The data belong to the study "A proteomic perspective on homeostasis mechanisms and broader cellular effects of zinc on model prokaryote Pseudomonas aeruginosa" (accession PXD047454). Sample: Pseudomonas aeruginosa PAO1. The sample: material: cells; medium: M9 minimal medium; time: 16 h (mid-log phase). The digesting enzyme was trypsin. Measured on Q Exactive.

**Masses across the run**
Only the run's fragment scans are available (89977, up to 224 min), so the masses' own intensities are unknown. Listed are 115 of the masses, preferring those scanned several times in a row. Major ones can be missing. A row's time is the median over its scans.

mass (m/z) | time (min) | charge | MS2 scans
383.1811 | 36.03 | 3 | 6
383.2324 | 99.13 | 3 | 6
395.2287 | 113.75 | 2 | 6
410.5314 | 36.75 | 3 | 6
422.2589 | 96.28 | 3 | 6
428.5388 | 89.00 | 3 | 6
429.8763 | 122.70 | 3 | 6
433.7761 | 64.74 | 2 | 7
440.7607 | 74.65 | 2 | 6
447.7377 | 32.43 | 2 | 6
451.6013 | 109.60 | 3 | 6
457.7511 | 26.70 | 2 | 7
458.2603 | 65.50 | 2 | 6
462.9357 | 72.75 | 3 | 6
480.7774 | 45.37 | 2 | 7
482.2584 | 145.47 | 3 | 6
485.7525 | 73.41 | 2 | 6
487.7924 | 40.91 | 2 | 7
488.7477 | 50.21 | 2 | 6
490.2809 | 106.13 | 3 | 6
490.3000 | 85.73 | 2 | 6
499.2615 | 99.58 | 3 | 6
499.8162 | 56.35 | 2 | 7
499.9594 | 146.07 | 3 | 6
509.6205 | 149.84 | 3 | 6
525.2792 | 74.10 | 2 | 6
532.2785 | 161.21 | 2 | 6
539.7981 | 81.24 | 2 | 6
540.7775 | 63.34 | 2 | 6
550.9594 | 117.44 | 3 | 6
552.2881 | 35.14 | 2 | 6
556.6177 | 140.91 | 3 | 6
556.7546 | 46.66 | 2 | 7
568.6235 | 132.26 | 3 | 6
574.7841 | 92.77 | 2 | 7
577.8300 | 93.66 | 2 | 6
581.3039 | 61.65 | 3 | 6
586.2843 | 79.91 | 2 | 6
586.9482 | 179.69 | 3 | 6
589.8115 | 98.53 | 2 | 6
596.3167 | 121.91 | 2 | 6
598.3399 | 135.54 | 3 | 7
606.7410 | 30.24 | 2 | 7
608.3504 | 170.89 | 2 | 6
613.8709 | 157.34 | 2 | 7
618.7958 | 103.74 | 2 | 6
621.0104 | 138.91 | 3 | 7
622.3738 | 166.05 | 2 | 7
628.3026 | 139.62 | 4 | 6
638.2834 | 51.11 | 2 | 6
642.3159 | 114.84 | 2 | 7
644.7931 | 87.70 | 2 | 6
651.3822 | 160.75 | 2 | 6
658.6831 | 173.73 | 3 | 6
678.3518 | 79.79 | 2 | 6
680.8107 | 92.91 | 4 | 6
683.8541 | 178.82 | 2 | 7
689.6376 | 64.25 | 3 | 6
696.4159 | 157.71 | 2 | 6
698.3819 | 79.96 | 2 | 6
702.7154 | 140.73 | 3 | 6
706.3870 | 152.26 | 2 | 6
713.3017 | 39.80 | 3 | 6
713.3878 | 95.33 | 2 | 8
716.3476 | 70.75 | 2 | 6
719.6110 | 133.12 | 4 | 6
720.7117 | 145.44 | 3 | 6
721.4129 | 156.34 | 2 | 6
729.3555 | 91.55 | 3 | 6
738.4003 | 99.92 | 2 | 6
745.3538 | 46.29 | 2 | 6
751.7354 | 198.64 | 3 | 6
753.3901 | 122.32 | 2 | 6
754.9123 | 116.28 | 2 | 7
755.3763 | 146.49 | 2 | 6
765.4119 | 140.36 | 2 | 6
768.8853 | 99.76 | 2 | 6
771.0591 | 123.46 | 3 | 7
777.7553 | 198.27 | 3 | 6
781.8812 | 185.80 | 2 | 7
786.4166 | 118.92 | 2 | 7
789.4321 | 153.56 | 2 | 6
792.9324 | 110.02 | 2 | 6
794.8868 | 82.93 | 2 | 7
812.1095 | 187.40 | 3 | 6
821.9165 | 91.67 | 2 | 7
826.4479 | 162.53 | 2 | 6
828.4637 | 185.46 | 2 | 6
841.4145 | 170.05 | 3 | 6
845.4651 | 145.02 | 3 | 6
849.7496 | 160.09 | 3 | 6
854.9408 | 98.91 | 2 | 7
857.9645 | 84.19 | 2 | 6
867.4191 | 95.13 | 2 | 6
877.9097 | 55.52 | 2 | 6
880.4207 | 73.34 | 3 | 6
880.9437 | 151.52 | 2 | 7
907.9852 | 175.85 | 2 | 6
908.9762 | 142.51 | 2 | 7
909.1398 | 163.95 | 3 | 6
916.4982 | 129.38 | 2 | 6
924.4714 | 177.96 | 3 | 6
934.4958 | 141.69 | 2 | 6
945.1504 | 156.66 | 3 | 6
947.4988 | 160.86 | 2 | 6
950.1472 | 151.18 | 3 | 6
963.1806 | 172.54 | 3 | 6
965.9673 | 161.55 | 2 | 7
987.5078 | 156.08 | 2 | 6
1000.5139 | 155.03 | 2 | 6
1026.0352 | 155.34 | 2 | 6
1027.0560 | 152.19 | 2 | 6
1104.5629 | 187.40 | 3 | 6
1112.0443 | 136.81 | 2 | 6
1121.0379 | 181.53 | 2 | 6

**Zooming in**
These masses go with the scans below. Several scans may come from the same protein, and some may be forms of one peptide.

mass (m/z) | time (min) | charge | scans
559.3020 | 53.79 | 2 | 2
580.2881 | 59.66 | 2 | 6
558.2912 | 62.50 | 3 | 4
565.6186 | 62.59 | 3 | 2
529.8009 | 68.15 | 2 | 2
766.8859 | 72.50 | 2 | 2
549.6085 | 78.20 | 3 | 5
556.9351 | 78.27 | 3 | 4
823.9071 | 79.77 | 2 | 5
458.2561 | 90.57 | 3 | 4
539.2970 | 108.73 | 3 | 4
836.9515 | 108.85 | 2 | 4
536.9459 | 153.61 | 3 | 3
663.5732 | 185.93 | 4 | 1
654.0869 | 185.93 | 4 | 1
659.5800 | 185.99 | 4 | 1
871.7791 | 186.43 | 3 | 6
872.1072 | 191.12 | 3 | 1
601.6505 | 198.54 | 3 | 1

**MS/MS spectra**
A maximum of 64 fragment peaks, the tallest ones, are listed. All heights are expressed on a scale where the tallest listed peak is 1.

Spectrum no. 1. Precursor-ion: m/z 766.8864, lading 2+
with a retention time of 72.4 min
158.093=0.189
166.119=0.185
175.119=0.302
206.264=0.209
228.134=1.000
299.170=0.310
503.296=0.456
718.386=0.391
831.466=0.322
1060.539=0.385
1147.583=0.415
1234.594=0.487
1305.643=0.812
Peptide call: LNASSNDLNTSLQR
Probability correct: 0.99
Matched peaks: 158.093: y1-NH3, 175.119: y1, 228.134: b2, 299.170: b3, 503.296: y4, 718.386: y6, 831.466: y7, 1060.539: y9, 1147.583: y10, 1234.594: y11, 1305.643: y12

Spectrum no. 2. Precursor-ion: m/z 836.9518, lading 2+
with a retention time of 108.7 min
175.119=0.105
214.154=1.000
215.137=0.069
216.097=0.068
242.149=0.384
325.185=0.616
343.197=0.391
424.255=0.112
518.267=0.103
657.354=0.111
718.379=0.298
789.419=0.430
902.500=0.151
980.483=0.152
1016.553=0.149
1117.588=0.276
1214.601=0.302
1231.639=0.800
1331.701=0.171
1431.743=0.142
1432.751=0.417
Peptide call: [Carbamidomethyl]-ALTVNTNIASLNTQR
Probability correct: 0.70
Next best: none of these, probability 0.30
Matched peaks: 175.119: y1, 214.154: a2, 215.137: int(LT), 216.097: int(NT), 242.149: b2, 325.185: b3-H2O, 343.197: b3, 424.255: b4-H2O, 518.267: y4, 657.354: b6, 718.379: y6, 789.419: y7, 902.500: y8, 1016.553: y9, 1117.588: y10, 1214.601: y11-NH3, 1231.639: y11, 1431.743: y13

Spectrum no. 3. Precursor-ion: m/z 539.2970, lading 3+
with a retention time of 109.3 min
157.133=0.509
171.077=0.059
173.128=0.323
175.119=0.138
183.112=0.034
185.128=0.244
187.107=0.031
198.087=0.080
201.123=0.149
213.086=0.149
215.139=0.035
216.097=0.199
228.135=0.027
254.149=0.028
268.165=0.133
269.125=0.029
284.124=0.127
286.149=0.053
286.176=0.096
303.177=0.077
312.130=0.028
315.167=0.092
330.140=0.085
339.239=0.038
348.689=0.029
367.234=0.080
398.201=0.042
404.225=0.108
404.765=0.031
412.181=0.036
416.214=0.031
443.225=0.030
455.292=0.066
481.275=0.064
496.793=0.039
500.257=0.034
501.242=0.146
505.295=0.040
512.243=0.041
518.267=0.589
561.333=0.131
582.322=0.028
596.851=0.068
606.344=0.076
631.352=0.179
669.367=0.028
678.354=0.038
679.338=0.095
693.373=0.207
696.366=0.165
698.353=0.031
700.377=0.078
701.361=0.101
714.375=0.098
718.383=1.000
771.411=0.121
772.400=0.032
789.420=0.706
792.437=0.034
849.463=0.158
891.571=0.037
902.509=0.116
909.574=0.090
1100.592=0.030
Peptide call: ALTVNTNIASLNTQR
Probability correct: 0.99
Matched peaks: 157.133: a2, 173.128: int(TV-CO), 175.119: y1, 183.112: int(TV-H2O), 185.128: b2, 198.087: int(NT-H2O), 201.123: int(TV), 215.139: int(LT), 216.097: int(NT), 228.135: int(NI), 268.165: b3-H2O, 286.149: y2-NH3, 286.176: b3, 303.177: y2, 312.130: int(NTN-H2O), 315.167: int(TVN), 330.140: int(NTN), 367.234: b4-H2O, 404.225: y3, 416.214: int(TVNT), 443.225: int(NTNI), 481.275: b5-H2O, 500.257: y4-H2O, 501.242: y4-NH3, 518.267: y4, 582.322: b6-H2O, 631.352: y5, 696.366: b7-H2O, 700.377: y6-H2O, 701.361: y6-NH3, 714.375: b7, 718.383: y6, 771.411: y7-H2O, 772.400: y7-NH3, 789.420: y7, 902.509: y8

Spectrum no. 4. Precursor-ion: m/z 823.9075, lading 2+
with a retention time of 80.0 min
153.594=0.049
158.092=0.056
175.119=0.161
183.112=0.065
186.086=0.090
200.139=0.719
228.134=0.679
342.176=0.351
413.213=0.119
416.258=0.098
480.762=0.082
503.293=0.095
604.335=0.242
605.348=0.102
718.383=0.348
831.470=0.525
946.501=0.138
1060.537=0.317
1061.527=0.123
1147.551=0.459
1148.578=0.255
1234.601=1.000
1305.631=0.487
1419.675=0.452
Against scan 1, this peptide measures about 114.04 Da heavier. Shared peaks include that scan's y1, y4, y6, y7, y9, y11 and y12. Moved by the same mass: that scan's b2 to 342.176 (b3 here), b3 to 413.213 (b4 here).
Peptide call: NLNASSNDLNTSLQR
Probability correct: 0.99
Matched peaks: 158.092: y1-NH3, 175.119: y1, 186.086: int(NA), 200.139: a2, 228.134: b2, 342.176: b3, 413.213: b4, 416.258: y3, 503.293: y4, 604.335: y5, 718.383: y6, 831.470: y7, 946.501: y8, 1060.537: y9, 1234.601: y11, 1305.631: y12, 1419.675: y13

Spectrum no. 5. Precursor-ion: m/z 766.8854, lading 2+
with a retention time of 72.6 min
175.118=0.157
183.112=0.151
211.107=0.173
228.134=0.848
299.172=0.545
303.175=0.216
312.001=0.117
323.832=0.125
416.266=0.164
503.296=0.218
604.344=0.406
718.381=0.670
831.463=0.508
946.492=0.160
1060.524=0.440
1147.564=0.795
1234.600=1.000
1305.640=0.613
Same precursor as scan 1 and at about the same time. Shared peaks include that scan's y1, y4, y6, y7, y9, y10, y11 and y12.
Peptide call: LNASSNDLNTSLQR
Probability correct: 0.99
Matched peaks: 175.118: y1, 211.107: b2-NH3, 228.134: b2, 299.172: b3, 303.175: y2, 416.266: y3, 503.296: y4, 604.344: y5, 718.381: y6, 831.463: y7, 946.492: y8, 1060.524: y9, 1147.564: y10, 1234.600: y11, 1305.640: y12

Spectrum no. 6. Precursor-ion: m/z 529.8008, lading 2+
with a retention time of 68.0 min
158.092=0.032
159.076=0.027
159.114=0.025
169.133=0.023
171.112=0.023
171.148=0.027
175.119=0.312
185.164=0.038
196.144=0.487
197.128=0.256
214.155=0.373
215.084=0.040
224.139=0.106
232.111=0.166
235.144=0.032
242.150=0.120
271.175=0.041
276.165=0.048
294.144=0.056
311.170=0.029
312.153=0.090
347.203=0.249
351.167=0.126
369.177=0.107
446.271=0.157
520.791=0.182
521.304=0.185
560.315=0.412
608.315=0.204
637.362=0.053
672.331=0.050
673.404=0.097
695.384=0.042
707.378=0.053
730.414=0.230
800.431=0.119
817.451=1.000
Peptide call: QISGLNVATR
Probability correct: 0.99
Matched peaks: 158.092: y1-NH3, 171.112: int(GL), 175.119: y1, 214.155: a2, 224.139: b2-H2O, 242.150: b2, 276.165: y2, 311.170: b3-H2O, 312.153: b3-NH3, 347.203: y3, 369.177: b4-NH3, 446.271: y4, 520.791: precursor-H2O++, 560.315: y5, 673.404: y6, 730.414: y7, 800.431: y8-NH3, 817.451: y8

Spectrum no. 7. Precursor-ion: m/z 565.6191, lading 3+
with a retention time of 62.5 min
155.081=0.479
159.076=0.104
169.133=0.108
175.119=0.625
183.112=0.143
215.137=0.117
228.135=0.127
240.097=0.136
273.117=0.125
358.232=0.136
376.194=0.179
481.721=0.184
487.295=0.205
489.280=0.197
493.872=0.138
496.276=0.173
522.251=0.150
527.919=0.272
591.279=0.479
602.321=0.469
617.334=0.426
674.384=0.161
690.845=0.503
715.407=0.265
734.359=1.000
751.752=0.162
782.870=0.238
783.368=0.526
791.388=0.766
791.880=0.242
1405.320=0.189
Peptide call: INSAKDDAAGLQISNR + a sodium ion in place of a proton (+21.982 Da) (site open)
Probability correct: 0.90
Matched peaks: 159.076: int(SA), 175.119: y1, 228.135: b2, 273.117: int(NSA), 376.194: y3, 489.280: y4, 591.279: y11++, 617.334: y5, 690.845: y13++, 734.359: y14++, 782.870: y15-NH3++, 791.388: y15++

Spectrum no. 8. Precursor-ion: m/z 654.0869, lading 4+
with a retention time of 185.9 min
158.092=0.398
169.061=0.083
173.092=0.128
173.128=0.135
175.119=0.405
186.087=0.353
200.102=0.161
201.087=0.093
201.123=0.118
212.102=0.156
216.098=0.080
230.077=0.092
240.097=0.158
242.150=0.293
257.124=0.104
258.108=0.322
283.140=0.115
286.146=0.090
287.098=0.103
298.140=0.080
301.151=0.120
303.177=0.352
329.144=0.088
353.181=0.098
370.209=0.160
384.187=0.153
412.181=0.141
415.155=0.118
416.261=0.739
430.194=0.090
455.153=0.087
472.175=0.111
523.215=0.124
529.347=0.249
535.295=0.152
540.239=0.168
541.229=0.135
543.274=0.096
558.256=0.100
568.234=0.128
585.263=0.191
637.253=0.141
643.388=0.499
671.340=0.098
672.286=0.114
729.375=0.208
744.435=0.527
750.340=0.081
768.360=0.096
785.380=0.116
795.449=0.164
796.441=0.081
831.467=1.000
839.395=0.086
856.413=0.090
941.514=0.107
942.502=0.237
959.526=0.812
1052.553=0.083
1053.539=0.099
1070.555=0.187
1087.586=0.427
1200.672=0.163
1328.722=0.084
Peptide call: NANDGISLAQTAEGALQQSTNILQR
Probability correct: 0.99
Matched peaks: 158.092: a2, 169.061: b2-NH3, 173.092: int(TA), 173.128: int(IS-CO), 175.119: y1, 186.087: b2, 200.102: int(AQ), 201.087: int(AE), 201.123: int(IS), 216.098: int(QS), 230.077: int(ND), 240.097: int(AEG-H2O), 242.150: int(LQ), 257.124: int(QQ), 258.108: int(AEG), 283.140: int(AQT-H2O), 287.098: int(NDG), 301.151: int(AQT), 303.177: y2, 329.144: int(AEGA), 370.209: int(LQQ), 415.155: b4, 416.261: y3, 430.194: int(QTAE), 455.153: b5-NH3, 472.175: b5, 529.347: y4, 535.295: y9-H2O++, 568.234: b6-NH3, 585.263: b6, 643.388: y5, 672.286: b7, 744.435: y6, 785.380: b8, 831.467: y7, 839.395: b9-NH3, 856.413: b9, 941.514: y8-H2O, 942.502: y8-NH3, 959.526: y8, 1070.555: y9-NH3, 1087.586: y9, 1200.672: y10, 1328.722: y12

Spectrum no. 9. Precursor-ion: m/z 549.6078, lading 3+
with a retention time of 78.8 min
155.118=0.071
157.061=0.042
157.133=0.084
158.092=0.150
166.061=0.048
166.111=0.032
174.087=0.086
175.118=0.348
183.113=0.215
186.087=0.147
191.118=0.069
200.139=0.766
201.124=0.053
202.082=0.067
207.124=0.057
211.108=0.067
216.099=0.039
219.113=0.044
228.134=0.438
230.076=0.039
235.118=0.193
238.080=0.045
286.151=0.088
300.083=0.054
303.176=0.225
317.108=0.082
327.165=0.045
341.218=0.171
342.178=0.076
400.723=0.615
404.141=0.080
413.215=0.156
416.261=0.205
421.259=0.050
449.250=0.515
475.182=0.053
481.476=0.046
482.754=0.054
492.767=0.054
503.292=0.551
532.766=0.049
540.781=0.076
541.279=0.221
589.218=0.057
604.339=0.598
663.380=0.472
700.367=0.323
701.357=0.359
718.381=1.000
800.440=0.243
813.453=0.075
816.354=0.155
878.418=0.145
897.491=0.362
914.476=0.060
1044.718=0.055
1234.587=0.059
Same neutral mass as scan 4, at another charge. Shared peaks include that scan's b3, b4, y1, y3, y4, y5, y6 and y11.
Peptide call: NLNASSNDLNTSLQR
Probability correct: 0.99
Matched peaks: 158.092: y1-NH3, 174.087: int(SN-CO), 175.118: y1, 183.113: int(SL-H2O), 186.087: int(NA), 200.139: a2, 201.124: int(SL), 202.082: int(SN), 211.108: b2-NH3, 216.099: int(NT), 228.134: b2, 230.076: int(ND), 286.151: y2-NH3, 303.176: y2, 317.108: int(SND), 342.178: b3, 404.141: int(SSND), 413.215: b4, 416.261: y3, 503.292: y4, 604.339: y5, 700.367: y6-H2O, 701.357: y6-NH3, 718.381: y6, 813.453: y7-H2O, 816.354: b8, 1234.587: y11

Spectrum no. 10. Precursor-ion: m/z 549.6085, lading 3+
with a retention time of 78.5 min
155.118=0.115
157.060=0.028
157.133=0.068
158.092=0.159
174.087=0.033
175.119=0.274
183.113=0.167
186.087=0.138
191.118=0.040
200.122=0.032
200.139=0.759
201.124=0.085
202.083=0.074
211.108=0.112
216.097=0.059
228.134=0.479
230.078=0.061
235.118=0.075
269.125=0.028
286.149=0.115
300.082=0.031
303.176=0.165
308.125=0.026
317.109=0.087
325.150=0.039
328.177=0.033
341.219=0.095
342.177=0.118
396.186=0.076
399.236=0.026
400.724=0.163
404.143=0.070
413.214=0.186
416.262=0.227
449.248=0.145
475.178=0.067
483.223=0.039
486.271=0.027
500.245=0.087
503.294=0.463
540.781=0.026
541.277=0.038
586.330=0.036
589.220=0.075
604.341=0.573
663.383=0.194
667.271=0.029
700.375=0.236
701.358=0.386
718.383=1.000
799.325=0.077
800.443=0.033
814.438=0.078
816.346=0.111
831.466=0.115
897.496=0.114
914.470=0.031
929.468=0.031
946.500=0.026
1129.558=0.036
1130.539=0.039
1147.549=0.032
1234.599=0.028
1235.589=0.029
The same precursor as scan 9 and at about the same time. Shared peaks include scan 9's b8, y1, y2, y3, y4, y5, y6 and y11.
Peptide call: NLNASSNDLNTSLQR
Probability correct: 0.99
Matched peaks: 158.092: y1-NH3, 174.087: int(SN-CO), 175.119: y1, 183.113: int(SL-H2O), 186.087: int(NA), 200.122: y3-NH3++, 200.139: a2, 201.124: int(SL), 202.083: int(SN), 211.108: b2-NH3, 216.097: int(NT), 228.134: b2, 230.078: int(ND), 286.149: y2-NH3, 303.176: y2, 317.109: int(SND), 325.150: b3-NH3, 342.177: b3, 396.186: b4-NH3, 399.236: y3-NH3, 404.143: int(SSND), 413.214: b4, 416.262: y3, 483.223: b5-NH3, 486.271: y4-NH3, 500.245: b5, 503.294: y4, 586.330: y5-H2O, 604.341: y5, 700.375: y6-H2O, 701.358: y6-NH3, 718.383: y6, 799.325: b8-NH3, 814.438: y7-NH3, 816.346: b8, 831.466: y7, 929.468: y8-NH3, 946.500: y8, 1129.558: y10-H2O, 1130.539: y10-NH3, 1234.599: y11

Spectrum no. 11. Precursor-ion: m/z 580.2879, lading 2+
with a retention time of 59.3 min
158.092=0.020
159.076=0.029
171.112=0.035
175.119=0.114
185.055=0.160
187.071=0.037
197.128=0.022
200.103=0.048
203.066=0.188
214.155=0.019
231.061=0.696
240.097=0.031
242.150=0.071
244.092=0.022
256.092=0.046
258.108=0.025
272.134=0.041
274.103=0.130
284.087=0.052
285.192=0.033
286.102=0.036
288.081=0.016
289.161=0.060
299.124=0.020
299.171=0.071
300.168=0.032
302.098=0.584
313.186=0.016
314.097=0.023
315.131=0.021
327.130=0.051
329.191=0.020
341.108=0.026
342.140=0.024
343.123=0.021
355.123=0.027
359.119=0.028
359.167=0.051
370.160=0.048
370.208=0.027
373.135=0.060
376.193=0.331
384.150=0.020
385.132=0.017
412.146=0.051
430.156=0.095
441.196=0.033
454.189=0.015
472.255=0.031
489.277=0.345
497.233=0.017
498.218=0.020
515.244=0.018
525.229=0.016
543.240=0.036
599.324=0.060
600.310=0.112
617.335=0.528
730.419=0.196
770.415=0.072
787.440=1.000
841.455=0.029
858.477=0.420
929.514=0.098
Relative to scan 7, the neutral mass is about 535.27 Da lighter. Shared peaks include that scan's y1, y3, y4 and y5.
Peptide call: DDAAGLQISNR
Probability correct: 0.99
Matched peaks: 158.092: y1-NH3, 159.076: int(DA-CO), 171.112: int(GL), 175.119: y1, 187.071: int(DA), 200.103: int(AAG), 203.066: a2, 214.155: int(LQ-CO), 231.061: b2, 242.150: int(LQ), 258.108: int(DAA), 272.134: y2-NH3, 274.103: a3, 284.087: b3-H2O, 289.161: y2, 299.171: int(GLQ), 300.168: y5-H2O++, 302.098: b3, 313.186: int(AAGL), 315.131: int(DAAG), 355.123: b4-H2O, 359.167: y3-NH3, 370.208: int(AGLQ), 373.135: b4, 376.193: y3, 412.146: b5-H2O, 430.156: b5, 472.255: y4-NH3, 489.277: y4, 515.244: a6, 525.229: b6-H2O, 543.240: b6, 599.324: y5-H2O, 600.310: y5-NH3, 617.335: y5, 730.419: y6, 770.415: y7-NH3, 787.440: y7, 841.455: y8-NH3, 858.477: y8, 929.514: y9

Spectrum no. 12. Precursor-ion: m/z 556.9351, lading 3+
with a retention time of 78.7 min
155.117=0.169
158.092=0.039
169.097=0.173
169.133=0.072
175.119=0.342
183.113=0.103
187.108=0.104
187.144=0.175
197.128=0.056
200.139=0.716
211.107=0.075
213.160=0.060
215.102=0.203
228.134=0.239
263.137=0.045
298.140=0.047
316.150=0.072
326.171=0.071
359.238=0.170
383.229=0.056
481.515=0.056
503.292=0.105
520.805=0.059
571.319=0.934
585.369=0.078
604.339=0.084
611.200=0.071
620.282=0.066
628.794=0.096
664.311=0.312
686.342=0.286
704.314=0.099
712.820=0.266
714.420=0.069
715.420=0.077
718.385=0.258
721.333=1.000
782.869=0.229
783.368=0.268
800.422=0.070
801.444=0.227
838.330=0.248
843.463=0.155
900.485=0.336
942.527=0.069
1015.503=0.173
Against scan 10, the neutral mass is about 21.98 Da heavier. Shared peaks include scan 10's b2, y1, y4, y5 and y6. Moved by the same mass: scan 10's b8 to 838.330.
Peptide call: NLNASSNDLNTSLQR with a sodium ion in place of a proton (+21.982 Da); the site is not settled
Probability correct: 0.90
Matched peaks: 158.092: y1-NH3, 175.119: y1, 200.139: a2, 211.107: b2-NH3, 228.134: b2, 503.292: y4, 604.339: y5, 620.282: y11-NH3++, 628.794: y11++, 664.311: y12++, 712.820: y13-NH3++, 718.385: y6, 721.333: y13++, 838.330: b8

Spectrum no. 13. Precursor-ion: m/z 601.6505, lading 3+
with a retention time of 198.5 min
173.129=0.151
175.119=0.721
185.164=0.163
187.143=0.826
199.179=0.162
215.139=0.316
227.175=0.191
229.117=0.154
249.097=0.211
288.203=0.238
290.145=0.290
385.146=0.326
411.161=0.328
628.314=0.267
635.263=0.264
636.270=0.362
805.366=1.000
Peptide call: TLDTLVEILGLTEDDR
Probability correct: 0.90
Matched peaks: 175.119: y1, 187.143: a2, 199.179: int(IL-CO), 215.139: b2, 227.175: int(IL), 229.117: int(LD), 290.145: y2, 635.263: y5, 805.366: y7

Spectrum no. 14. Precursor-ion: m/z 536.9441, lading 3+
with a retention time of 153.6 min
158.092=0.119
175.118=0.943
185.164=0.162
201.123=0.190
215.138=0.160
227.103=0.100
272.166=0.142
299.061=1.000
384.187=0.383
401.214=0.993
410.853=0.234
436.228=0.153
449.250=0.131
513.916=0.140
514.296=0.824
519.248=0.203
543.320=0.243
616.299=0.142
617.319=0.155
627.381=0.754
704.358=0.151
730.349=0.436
Peptide call: unassigned

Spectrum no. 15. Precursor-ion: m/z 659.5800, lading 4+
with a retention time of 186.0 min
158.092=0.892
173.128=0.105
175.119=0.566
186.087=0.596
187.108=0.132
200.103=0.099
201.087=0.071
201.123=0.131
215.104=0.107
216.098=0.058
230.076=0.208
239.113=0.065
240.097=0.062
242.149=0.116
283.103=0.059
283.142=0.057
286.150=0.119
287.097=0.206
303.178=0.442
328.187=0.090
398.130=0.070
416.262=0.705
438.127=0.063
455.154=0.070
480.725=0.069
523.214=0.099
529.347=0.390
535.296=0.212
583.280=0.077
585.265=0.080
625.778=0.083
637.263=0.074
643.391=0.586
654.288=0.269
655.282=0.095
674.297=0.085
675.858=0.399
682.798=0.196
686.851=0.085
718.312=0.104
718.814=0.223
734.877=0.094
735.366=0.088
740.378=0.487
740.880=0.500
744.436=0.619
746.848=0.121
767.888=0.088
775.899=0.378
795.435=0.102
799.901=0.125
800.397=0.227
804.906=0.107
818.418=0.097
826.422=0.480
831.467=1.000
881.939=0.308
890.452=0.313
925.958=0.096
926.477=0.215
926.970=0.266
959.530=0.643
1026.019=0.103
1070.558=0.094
Relative to scan 8, this peptide measures about 21.97 Da heavier. Shared peaks include that scan's y1, y2, y3, y4, y5, y6, y7 and y8.
Peptide call: NANDGISLAQTAEGALQQSTNILQR with a sodium ion in place of a proton (+21.982 Da) (unlocalised)
Probability correct: 0.90
Matched peaks: 158.092: a2, 173.128: int(IS-CO), 175.119: y1, 186.087: b2, 200.103: int(AQ), 201.123: int(IS), 216.098: int(QS), 230.076: int(ND), 242.149: int(LQ), 283.103: b3-NH3, 286.150: y2-NH3, 287.097: int(NDG), 303.178: y2, 398.130: b4-NH3, 416.262: y3, 455.154: b5-NH3, 529.347: y4, 535.296: y9-H2O++, 585.265: b6, 643.391: y5, 654.288: b7-H2O, 740.378: y13++, 740.880: y13++ isotope, 744.436: y6, 775.899: y14++, 826.422: y15++, 831.467: y7, 881.939: y16-NH3++, 890.452: y16++, 925.958: y17++, 959.530: y8, 1026.019: y19++, 1070.558: y9-NH3

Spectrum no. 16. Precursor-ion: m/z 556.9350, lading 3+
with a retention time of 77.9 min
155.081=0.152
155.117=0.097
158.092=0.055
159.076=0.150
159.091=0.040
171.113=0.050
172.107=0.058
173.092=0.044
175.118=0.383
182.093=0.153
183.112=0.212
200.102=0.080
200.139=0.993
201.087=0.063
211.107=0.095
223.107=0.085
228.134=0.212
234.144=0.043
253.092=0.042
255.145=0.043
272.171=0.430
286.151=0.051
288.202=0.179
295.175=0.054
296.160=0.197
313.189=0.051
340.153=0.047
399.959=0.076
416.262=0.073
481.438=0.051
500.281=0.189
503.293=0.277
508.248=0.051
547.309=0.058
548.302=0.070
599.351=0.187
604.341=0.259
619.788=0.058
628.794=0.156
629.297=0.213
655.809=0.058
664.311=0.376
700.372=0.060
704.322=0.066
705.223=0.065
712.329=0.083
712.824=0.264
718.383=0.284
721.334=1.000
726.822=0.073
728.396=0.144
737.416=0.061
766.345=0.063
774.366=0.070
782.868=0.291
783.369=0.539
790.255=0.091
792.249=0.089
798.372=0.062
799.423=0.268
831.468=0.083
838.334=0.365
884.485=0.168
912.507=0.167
The same precursor as scan 12. The peaks in common include that scan's b8, y1, y4, y5, y6, y11++, y12++ and y13++.
Peptide call: NLNASSNDLNTSLQR with a sodium ion in place of a proton (+21.982 Da); the site is not settled
Probability correct: 0.90
Matched peaks: 158.092: y1-NH3, 159.076: int(AS), 175.118: y1, 200.139: a2, 211.107: b2-NH3, 228.134: b2, 286.151: y2-NH3, 416.262: y3, 503.293: y4, 604.341: y5, 619.788: y11-H2O++, 628.794: y11++, 629.297: y11++ isotope, 664.311: y12++, 700.372: y6-H2O, 712.329: y13-H2O++, 712.824: y13-NH3++, 718.383: y6, 721.334: y13++, 831.468: y7, 838.334: b8

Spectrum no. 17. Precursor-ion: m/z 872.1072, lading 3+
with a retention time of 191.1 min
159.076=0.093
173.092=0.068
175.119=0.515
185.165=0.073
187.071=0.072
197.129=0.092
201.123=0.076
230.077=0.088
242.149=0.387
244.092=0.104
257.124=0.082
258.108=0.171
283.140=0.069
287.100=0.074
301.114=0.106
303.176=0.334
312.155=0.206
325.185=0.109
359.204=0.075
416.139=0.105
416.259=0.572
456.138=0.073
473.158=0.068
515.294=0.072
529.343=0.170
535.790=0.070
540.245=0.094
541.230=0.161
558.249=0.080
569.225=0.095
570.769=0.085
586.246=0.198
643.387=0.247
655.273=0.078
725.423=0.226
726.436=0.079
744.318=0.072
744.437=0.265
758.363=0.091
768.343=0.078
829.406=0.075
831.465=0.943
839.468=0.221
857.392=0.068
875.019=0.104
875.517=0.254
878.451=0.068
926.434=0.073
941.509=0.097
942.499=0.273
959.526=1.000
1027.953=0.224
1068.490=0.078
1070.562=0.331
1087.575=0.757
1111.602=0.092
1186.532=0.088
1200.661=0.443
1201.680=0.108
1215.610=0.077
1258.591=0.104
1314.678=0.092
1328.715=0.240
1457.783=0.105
Compared with scan 8, this peptide measures about 0.98 Da heavier. Recurring here: scan 8's y4, y5, y6, y7, y8, y9, y10 and y12. Shifted by that mass: scan 8's b2 to 187.071, b4 to 416.139, b5 to 473.158, b6 to 586.246, b9 to 857.392.
Peptide call: N[Deamidated]ANDGISLAQTAEGALQQSTNILQR
Probability correct: 0.80
Next best: NAN[Deamidated]DGISLAQTAEGALQQSTNILQR, probability 0.15
Positional isomers that this scan does not fully resolve.
Matched peaks for the leading candidate: 159.076: a2, 173.092: int(TA), 175.119: y1, 187.071: b2, 201.123: int(IS), 230.077: int(ND), 242.149: int(LQ), 257.124: int(QQ), 258.108: int(AEG), 287.100: int(NDG), 301.114: b3, 303.176: y2, 416.139: b4, 416.259: y3, 456.138: b5-NH3, 473.158: b5, 529.343: y4, 535.790: y9-NH3++, 558.249: a6, 569.225: b6-NH3, 586.246: b6, 643.387: y5, 655.273: b7-H2O, 726.436: y6-H2O, 744.437: y6, 768.343: b8-H2O, 829.406: a9, 831.465: y7, 857.392: b9, 941.509: y8-H2O, 942.499: y8-NH3, 959.526: y8, 1068.490: b11-H2O, 1070.562: y9-NH3, 1087.575: y9, 1200.661: y10, 1328.715: y12, 1457.783: y13

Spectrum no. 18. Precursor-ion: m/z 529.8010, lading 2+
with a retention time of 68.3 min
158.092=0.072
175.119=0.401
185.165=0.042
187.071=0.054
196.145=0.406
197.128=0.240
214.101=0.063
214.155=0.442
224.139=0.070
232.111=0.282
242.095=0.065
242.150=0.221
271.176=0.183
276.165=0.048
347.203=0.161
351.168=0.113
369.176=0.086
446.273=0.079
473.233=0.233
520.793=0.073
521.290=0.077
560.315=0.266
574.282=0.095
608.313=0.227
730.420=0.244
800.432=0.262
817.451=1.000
The same precursor as scan 6 and at about the same time. Recurring here: that scan's b2, y1, y2, y3, y4, y5, y7 and y8.
Peptide call: QISGLNVATR
Probability correct: 0.99
Matched peaks: 158.092: y1-NH3, 175.119: y1, 214.155: a2, 224.139: b2-H2O, 242.150: b2, 276.165: y2, 347.203: y3, 369.176: b4-NH3, 446.273: y4, 520.793: precursor-H2O++, 521.290: precursor-NH3++, 560.315: y5, 730.420: y7, 800.432: y8-NH3, 817.451: y8

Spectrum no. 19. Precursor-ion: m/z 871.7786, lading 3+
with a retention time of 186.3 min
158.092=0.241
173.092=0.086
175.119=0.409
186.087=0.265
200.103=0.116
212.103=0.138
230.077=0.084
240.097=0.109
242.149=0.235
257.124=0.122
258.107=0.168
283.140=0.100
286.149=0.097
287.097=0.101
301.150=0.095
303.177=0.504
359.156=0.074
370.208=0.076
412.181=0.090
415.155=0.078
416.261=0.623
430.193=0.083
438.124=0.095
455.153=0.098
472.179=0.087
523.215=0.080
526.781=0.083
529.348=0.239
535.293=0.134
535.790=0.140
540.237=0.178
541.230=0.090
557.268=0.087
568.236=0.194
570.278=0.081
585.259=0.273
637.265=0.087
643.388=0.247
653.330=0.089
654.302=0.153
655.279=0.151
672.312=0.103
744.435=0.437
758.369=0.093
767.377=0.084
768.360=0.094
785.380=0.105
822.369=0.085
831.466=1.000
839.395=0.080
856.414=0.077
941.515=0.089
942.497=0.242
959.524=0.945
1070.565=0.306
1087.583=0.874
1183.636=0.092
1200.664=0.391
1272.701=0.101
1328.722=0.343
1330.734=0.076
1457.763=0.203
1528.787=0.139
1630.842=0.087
Same neutral mass as scan 8, in a different charge state and at about the same time. The peaks in common include scan 8's y4, y5, y6, y7, y8, y9, y10 and y12.
Peptide call: NANDGISLAQTAEGALQQSTNILQR
Probability correct: 0.99
Matched peaks: 158.092: a2, 173.092: int(TA), 175.119: y1, 186.087: b2, 200.103: int(AQ), 230.077: int(ND), 240.097: int(AEG-H2O), 242.149: int(LQ), 257.124: int(QQ), 258.107: int(AEG), 283.140: int(AQT-H2O), 286.149: y2-NH3, 287.097: int(NDG), 301.150: int(AQT), 303.177: y2, 359.156: int(TAEG), 370.208: int(LQQ), 415.155: b4, 416.261: y3, 430.193: int(QTAE), 455.153: b5-NH3, 472.179: b5, 529.348: y4, 535.293: y9-H2O++, 535.790: y9-H2O++ isotope, 557.268: a6, 568.236: b6-NH3, 585.259: b6, 643.388: y5, 744.435: y6, 768.360: b8-NH3, 785.380: b8, 831.466: y7, 839.395: b9-NH3, 856.414: b9, 941.515: y8-H2O, 942.497: y8-NH3, 959.524: y8, 1070.565: y9-NH3, 1087.583: y9, 1183.636: y10-NH3, 1200.664: y10, 1328.722: y12, 1457.763: y13, 1528.787: y14

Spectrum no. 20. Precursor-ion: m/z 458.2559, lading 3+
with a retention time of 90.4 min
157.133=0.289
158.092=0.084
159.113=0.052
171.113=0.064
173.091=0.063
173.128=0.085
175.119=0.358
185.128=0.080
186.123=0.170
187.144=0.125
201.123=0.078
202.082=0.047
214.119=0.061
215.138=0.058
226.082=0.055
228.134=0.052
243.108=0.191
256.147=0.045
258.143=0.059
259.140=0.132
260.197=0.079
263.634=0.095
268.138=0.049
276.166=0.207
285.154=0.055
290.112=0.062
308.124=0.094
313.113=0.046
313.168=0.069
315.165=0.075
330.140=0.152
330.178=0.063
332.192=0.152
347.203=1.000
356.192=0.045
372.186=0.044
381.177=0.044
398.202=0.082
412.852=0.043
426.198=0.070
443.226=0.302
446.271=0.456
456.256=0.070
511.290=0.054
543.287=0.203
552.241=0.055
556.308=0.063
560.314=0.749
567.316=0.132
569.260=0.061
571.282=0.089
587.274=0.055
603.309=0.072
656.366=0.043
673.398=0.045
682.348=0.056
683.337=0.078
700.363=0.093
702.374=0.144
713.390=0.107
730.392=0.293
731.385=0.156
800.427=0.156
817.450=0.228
Compared with scan 18, the neutral mass is about 314.16 Da heavier. The peaks in common include scan 18's y1, y2, y3, y4, y5 and y8. Moved by the same mass: that scan's b2 to 556.308 (b5 here).
Peptide call: LSNQISGLNVATR
Probability correct: 0.99
Matched peaks: 158.092: y1-NH3, 171.113: int(GL), 173.091: int(AT), 173.128: a2, 175.119: y1, 186.123: int(NV-CO), 201.123: b2, 202.082: int(SN), 214.119: int(NV), 228.134: int(LN), 243.108: int(NQ), 258.143: int(ISG), 259.140: y2-NH3, 276.166: y2, 285.154: int(GLN), 315.165: b3, 330.140: int(SNQ), 330.178: y3-NH3, 347.203: y3, 356.192: int(NQI), 372.186: int(SGLN), 426.198: b4-NH3, 443.226: b4, 446.271: y4, 543.287: y5-NH3, 556.308: b5, 560.314: y5, 656.366: y6-NH3, 673.398: y6, 682.348: b7-H2O, 683.337: b7-NH3, 700.363: b7, 713.390: y7-NH3, 800.427: y8-NH3, 817.450: y8

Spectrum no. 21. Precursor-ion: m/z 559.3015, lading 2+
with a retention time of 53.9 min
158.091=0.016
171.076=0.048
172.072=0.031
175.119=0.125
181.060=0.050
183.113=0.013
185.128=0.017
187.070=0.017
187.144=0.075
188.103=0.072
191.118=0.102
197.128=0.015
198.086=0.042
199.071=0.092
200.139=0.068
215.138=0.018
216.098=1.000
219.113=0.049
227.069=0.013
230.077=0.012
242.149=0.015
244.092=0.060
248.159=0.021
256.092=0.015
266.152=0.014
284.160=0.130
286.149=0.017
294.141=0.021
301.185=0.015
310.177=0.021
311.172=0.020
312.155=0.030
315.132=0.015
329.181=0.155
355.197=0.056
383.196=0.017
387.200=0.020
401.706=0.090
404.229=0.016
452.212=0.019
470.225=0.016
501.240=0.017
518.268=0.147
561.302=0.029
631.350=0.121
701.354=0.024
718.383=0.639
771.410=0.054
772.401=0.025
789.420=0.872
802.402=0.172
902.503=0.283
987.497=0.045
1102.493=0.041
Against scan 3, this peptide measures about 498.28 Da lighter. The peaks in common include that scan's y1, y3, y4, y5, y6, y7 and y8. Shifted by that mass: that scan's b7 to 216.098 (b2 here).
Peptide call: TNIASLNTQR
Probability correct: 0.99
Matched peaks: 158.091: y1-NH3, 175.119: y1, 185.128: int(IA), 188.103: a2, 198.086: b2-H2O, 199.071: b2-NH3, 216.098: b2, 286.149: y2-NH3, 301.185: a3, 311.172: b3-H2O, 312.155: b3-NH3, 329.181: b3, 383.196: b4-NH3, 387.200: y3-NH3, 404.229: y3, 470.225: b5-NH3, 501.240: y4-NH3, 518.268: y4, 631.350: y5, 701.354: y6-NH3, 718.383: y6, 771.410: y7-H2O, 772.401: y7-NH3, 789.420: y7, 902.503: y8

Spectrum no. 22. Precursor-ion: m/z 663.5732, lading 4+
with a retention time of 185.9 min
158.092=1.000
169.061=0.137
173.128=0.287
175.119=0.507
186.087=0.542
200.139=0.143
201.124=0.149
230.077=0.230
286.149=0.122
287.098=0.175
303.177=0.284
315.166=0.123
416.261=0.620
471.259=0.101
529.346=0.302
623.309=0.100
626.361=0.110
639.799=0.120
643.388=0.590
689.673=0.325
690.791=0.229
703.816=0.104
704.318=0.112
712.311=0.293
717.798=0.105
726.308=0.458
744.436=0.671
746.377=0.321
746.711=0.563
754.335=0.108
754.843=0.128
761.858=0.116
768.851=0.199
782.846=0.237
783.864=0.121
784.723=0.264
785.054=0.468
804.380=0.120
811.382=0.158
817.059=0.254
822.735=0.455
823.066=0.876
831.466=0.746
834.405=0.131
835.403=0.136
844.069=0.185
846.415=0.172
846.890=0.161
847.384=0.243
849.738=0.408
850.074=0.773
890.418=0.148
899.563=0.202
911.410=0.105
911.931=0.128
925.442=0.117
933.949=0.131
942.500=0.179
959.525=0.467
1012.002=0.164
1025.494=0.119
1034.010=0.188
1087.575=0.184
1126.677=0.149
Compared with scan 8, this peptide measures about 37.95 Da heavier. The peaks in common include that scan's y2, y3, y4, y5, y6, y7, y8 and y9.
Peptide call: NANDGISLAQTAEGALQQSTNILQR with a calcium ion in place of two protons (+37.947 Da); the site is not settled
Probability correct: 0.90
Matched peaks: 158.092: a2, 169.061: b2-NH3, 173.128: int(IS-CO), 175.119: y1, 186.087: b2, 201.124: int(IS), 230.077: int(ND), 286.149: y2-NH3, 287.098: int(NDG), 303.177: y2, 416.261: y3, 471.259: y8-H2O++, 529.346: y4, 626.361: y5-NH3, 643.388: y5, 744.436: y6, 831.466: y7, 834.405: y15++, 925.442: y17-NH3++, 933.949: y17++, 942.500: y8-NH3, 959.525: y8, 1025.494: y19-NH3++, 1034.010: y19++, 1087.575: y9

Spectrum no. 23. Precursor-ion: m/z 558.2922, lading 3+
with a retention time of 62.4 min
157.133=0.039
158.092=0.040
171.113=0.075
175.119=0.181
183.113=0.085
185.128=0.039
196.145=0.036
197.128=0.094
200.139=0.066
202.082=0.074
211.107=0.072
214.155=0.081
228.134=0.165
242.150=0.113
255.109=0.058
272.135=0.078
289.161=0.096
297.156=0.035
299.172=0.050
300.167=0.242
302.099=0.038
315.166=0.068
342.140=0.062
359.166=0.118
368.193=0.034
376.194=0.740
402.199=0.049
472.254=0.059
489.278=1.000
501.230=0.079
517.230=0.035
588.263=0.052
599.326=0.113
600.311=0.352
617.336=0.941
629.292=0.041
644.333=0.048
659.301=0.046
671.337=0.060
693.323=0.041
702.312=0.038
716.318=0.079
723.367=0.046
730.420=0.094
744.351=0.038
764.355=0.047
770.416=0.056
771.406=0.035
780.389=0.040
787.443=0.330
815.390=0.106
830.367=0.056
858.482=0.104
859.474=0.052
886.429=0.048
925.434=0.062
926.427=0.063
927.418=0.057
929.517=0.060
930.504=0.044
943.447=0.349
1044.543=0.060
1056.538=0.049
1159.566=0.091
Compared with scan 7, the neutral mass is about 21.98 Da lighter. Recurring here: that scan's b2, y1, y3, y4 and y5. Shifted by that mass, divided by the ion's charge: scan 7's y14++ to 723.367, y15++ to 780.389.
Peptide call: INSAKDDAAGLQISNR
Probability correct: 0.99
Matched peaks: 158.092: y1-NH3, 171.113: int(GL), 175.119: y1, 200.139: a2, 202.082: int(NS), 211.107: b2-NH3, 214.155: int(LQ-CO), 228.134: b2, 242.150: int(LQ), 272.135: y2-NH3, 289.161: y2, 297.156: b3-H2O, 299.172: int(GLQ), 300.167: y5-H2O++, 302.099: int(DDA), 315.166: b3, 359.166: y3-NH3, 368.193: b4-H2O, 376.194: y3, 402.199: int(SAKD), 472.254: y4-NH3, 489.278: y4, 599.326: y5-H2O, 600.311: y5-NH3, 617.336: y5, 644.333: y12++, 671.337: y13-NH3++, 723.367: y14++, 730.420: y6, 744.351: b7, 770.416: y7-NH3, 780.389: y15++, 787.443: y7, 815.390: b8, 858.482: y8, 886.429: b9, 925.434: b10-H2O, 926.427: b10-NH3, 929.517: y9, 943.447: b10, 1044.543: y10, 1056.538: b11, 1159.566: y11

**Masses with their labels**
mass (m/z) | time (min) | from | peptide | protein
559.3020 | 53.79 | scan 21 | TNIASLNTQR | fliC
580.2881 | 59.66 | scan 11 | DDAAGLQISNR | fliC
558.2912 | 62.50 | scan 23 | INSAKDDAAGLQISNR | fliC
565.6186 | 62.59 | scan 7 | INSAKDDAAGLQISNR plus a sodium ion in place of a proton (+21.982 Da), site not determined | fliC
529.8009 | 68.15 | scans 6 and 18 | QISGLNVATR | fliC
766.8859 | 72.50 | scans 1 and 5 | LNASSNDLNTSLQR | fliC
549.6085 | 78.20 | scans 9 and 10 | NLNASSNDLNTSLQR | fliC
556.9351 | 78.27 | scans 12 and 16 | NLNASSNDLNTSLQR, carrying a sodium ion in place of a proton (+21.982 Da) at an undetermined site | fliC
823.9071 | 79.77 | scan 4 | NLNASSNDLNTSLQR | fliC
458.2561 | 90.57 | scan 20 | LSNQISGLNVATR | fliC
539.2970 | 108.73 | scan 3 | ALTVNTNIASLNTQR | fliC
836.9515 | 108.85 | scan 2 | [Carbamidomethyl]-ALTVNTNIASLNTQR (uncertain) | fliC, if the peptide is right
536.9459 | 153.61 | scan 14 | unassigned | -
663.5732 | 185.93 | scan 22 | NANDGISLAQTAEGALQQSTNILQR and a calcium ion in place of two protons (+37.947 Da), position not fixed by the fragments | fliC
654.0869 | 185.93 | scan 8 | NANDGISLAQTAEGALQQSTNILQR | fliC
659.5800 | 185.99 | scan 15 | NANDGISLAQTAEGALQQSTNILQR plus a sodium ion in place of a proton (+21.982 Da), site not determined | fliC
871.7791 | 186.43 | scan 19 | NANDGISLAQTAEGALQQSTNILQR | fliC
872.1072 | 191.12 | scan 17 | N[Deamidated]ANDGISLAQTAEGALQQSTNILQR (site uncertain) | fliC
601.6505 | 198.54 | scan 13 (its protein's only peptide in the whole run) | TLDTLVEILGLTEDDR | pbpA (rests on one peptide)

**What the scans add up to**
- Scans 1, 3, 4, 5, 6, 7, 8, 9, 10, 11, 12, 15, 16, 17, 18, 19, 20, 21, 22 and 23: 9 peptides of B-type flagellin (fliC, P72151). These scans cover residues 2-31 and 38-91 of its 488 residues. Scan 2 may belong here too.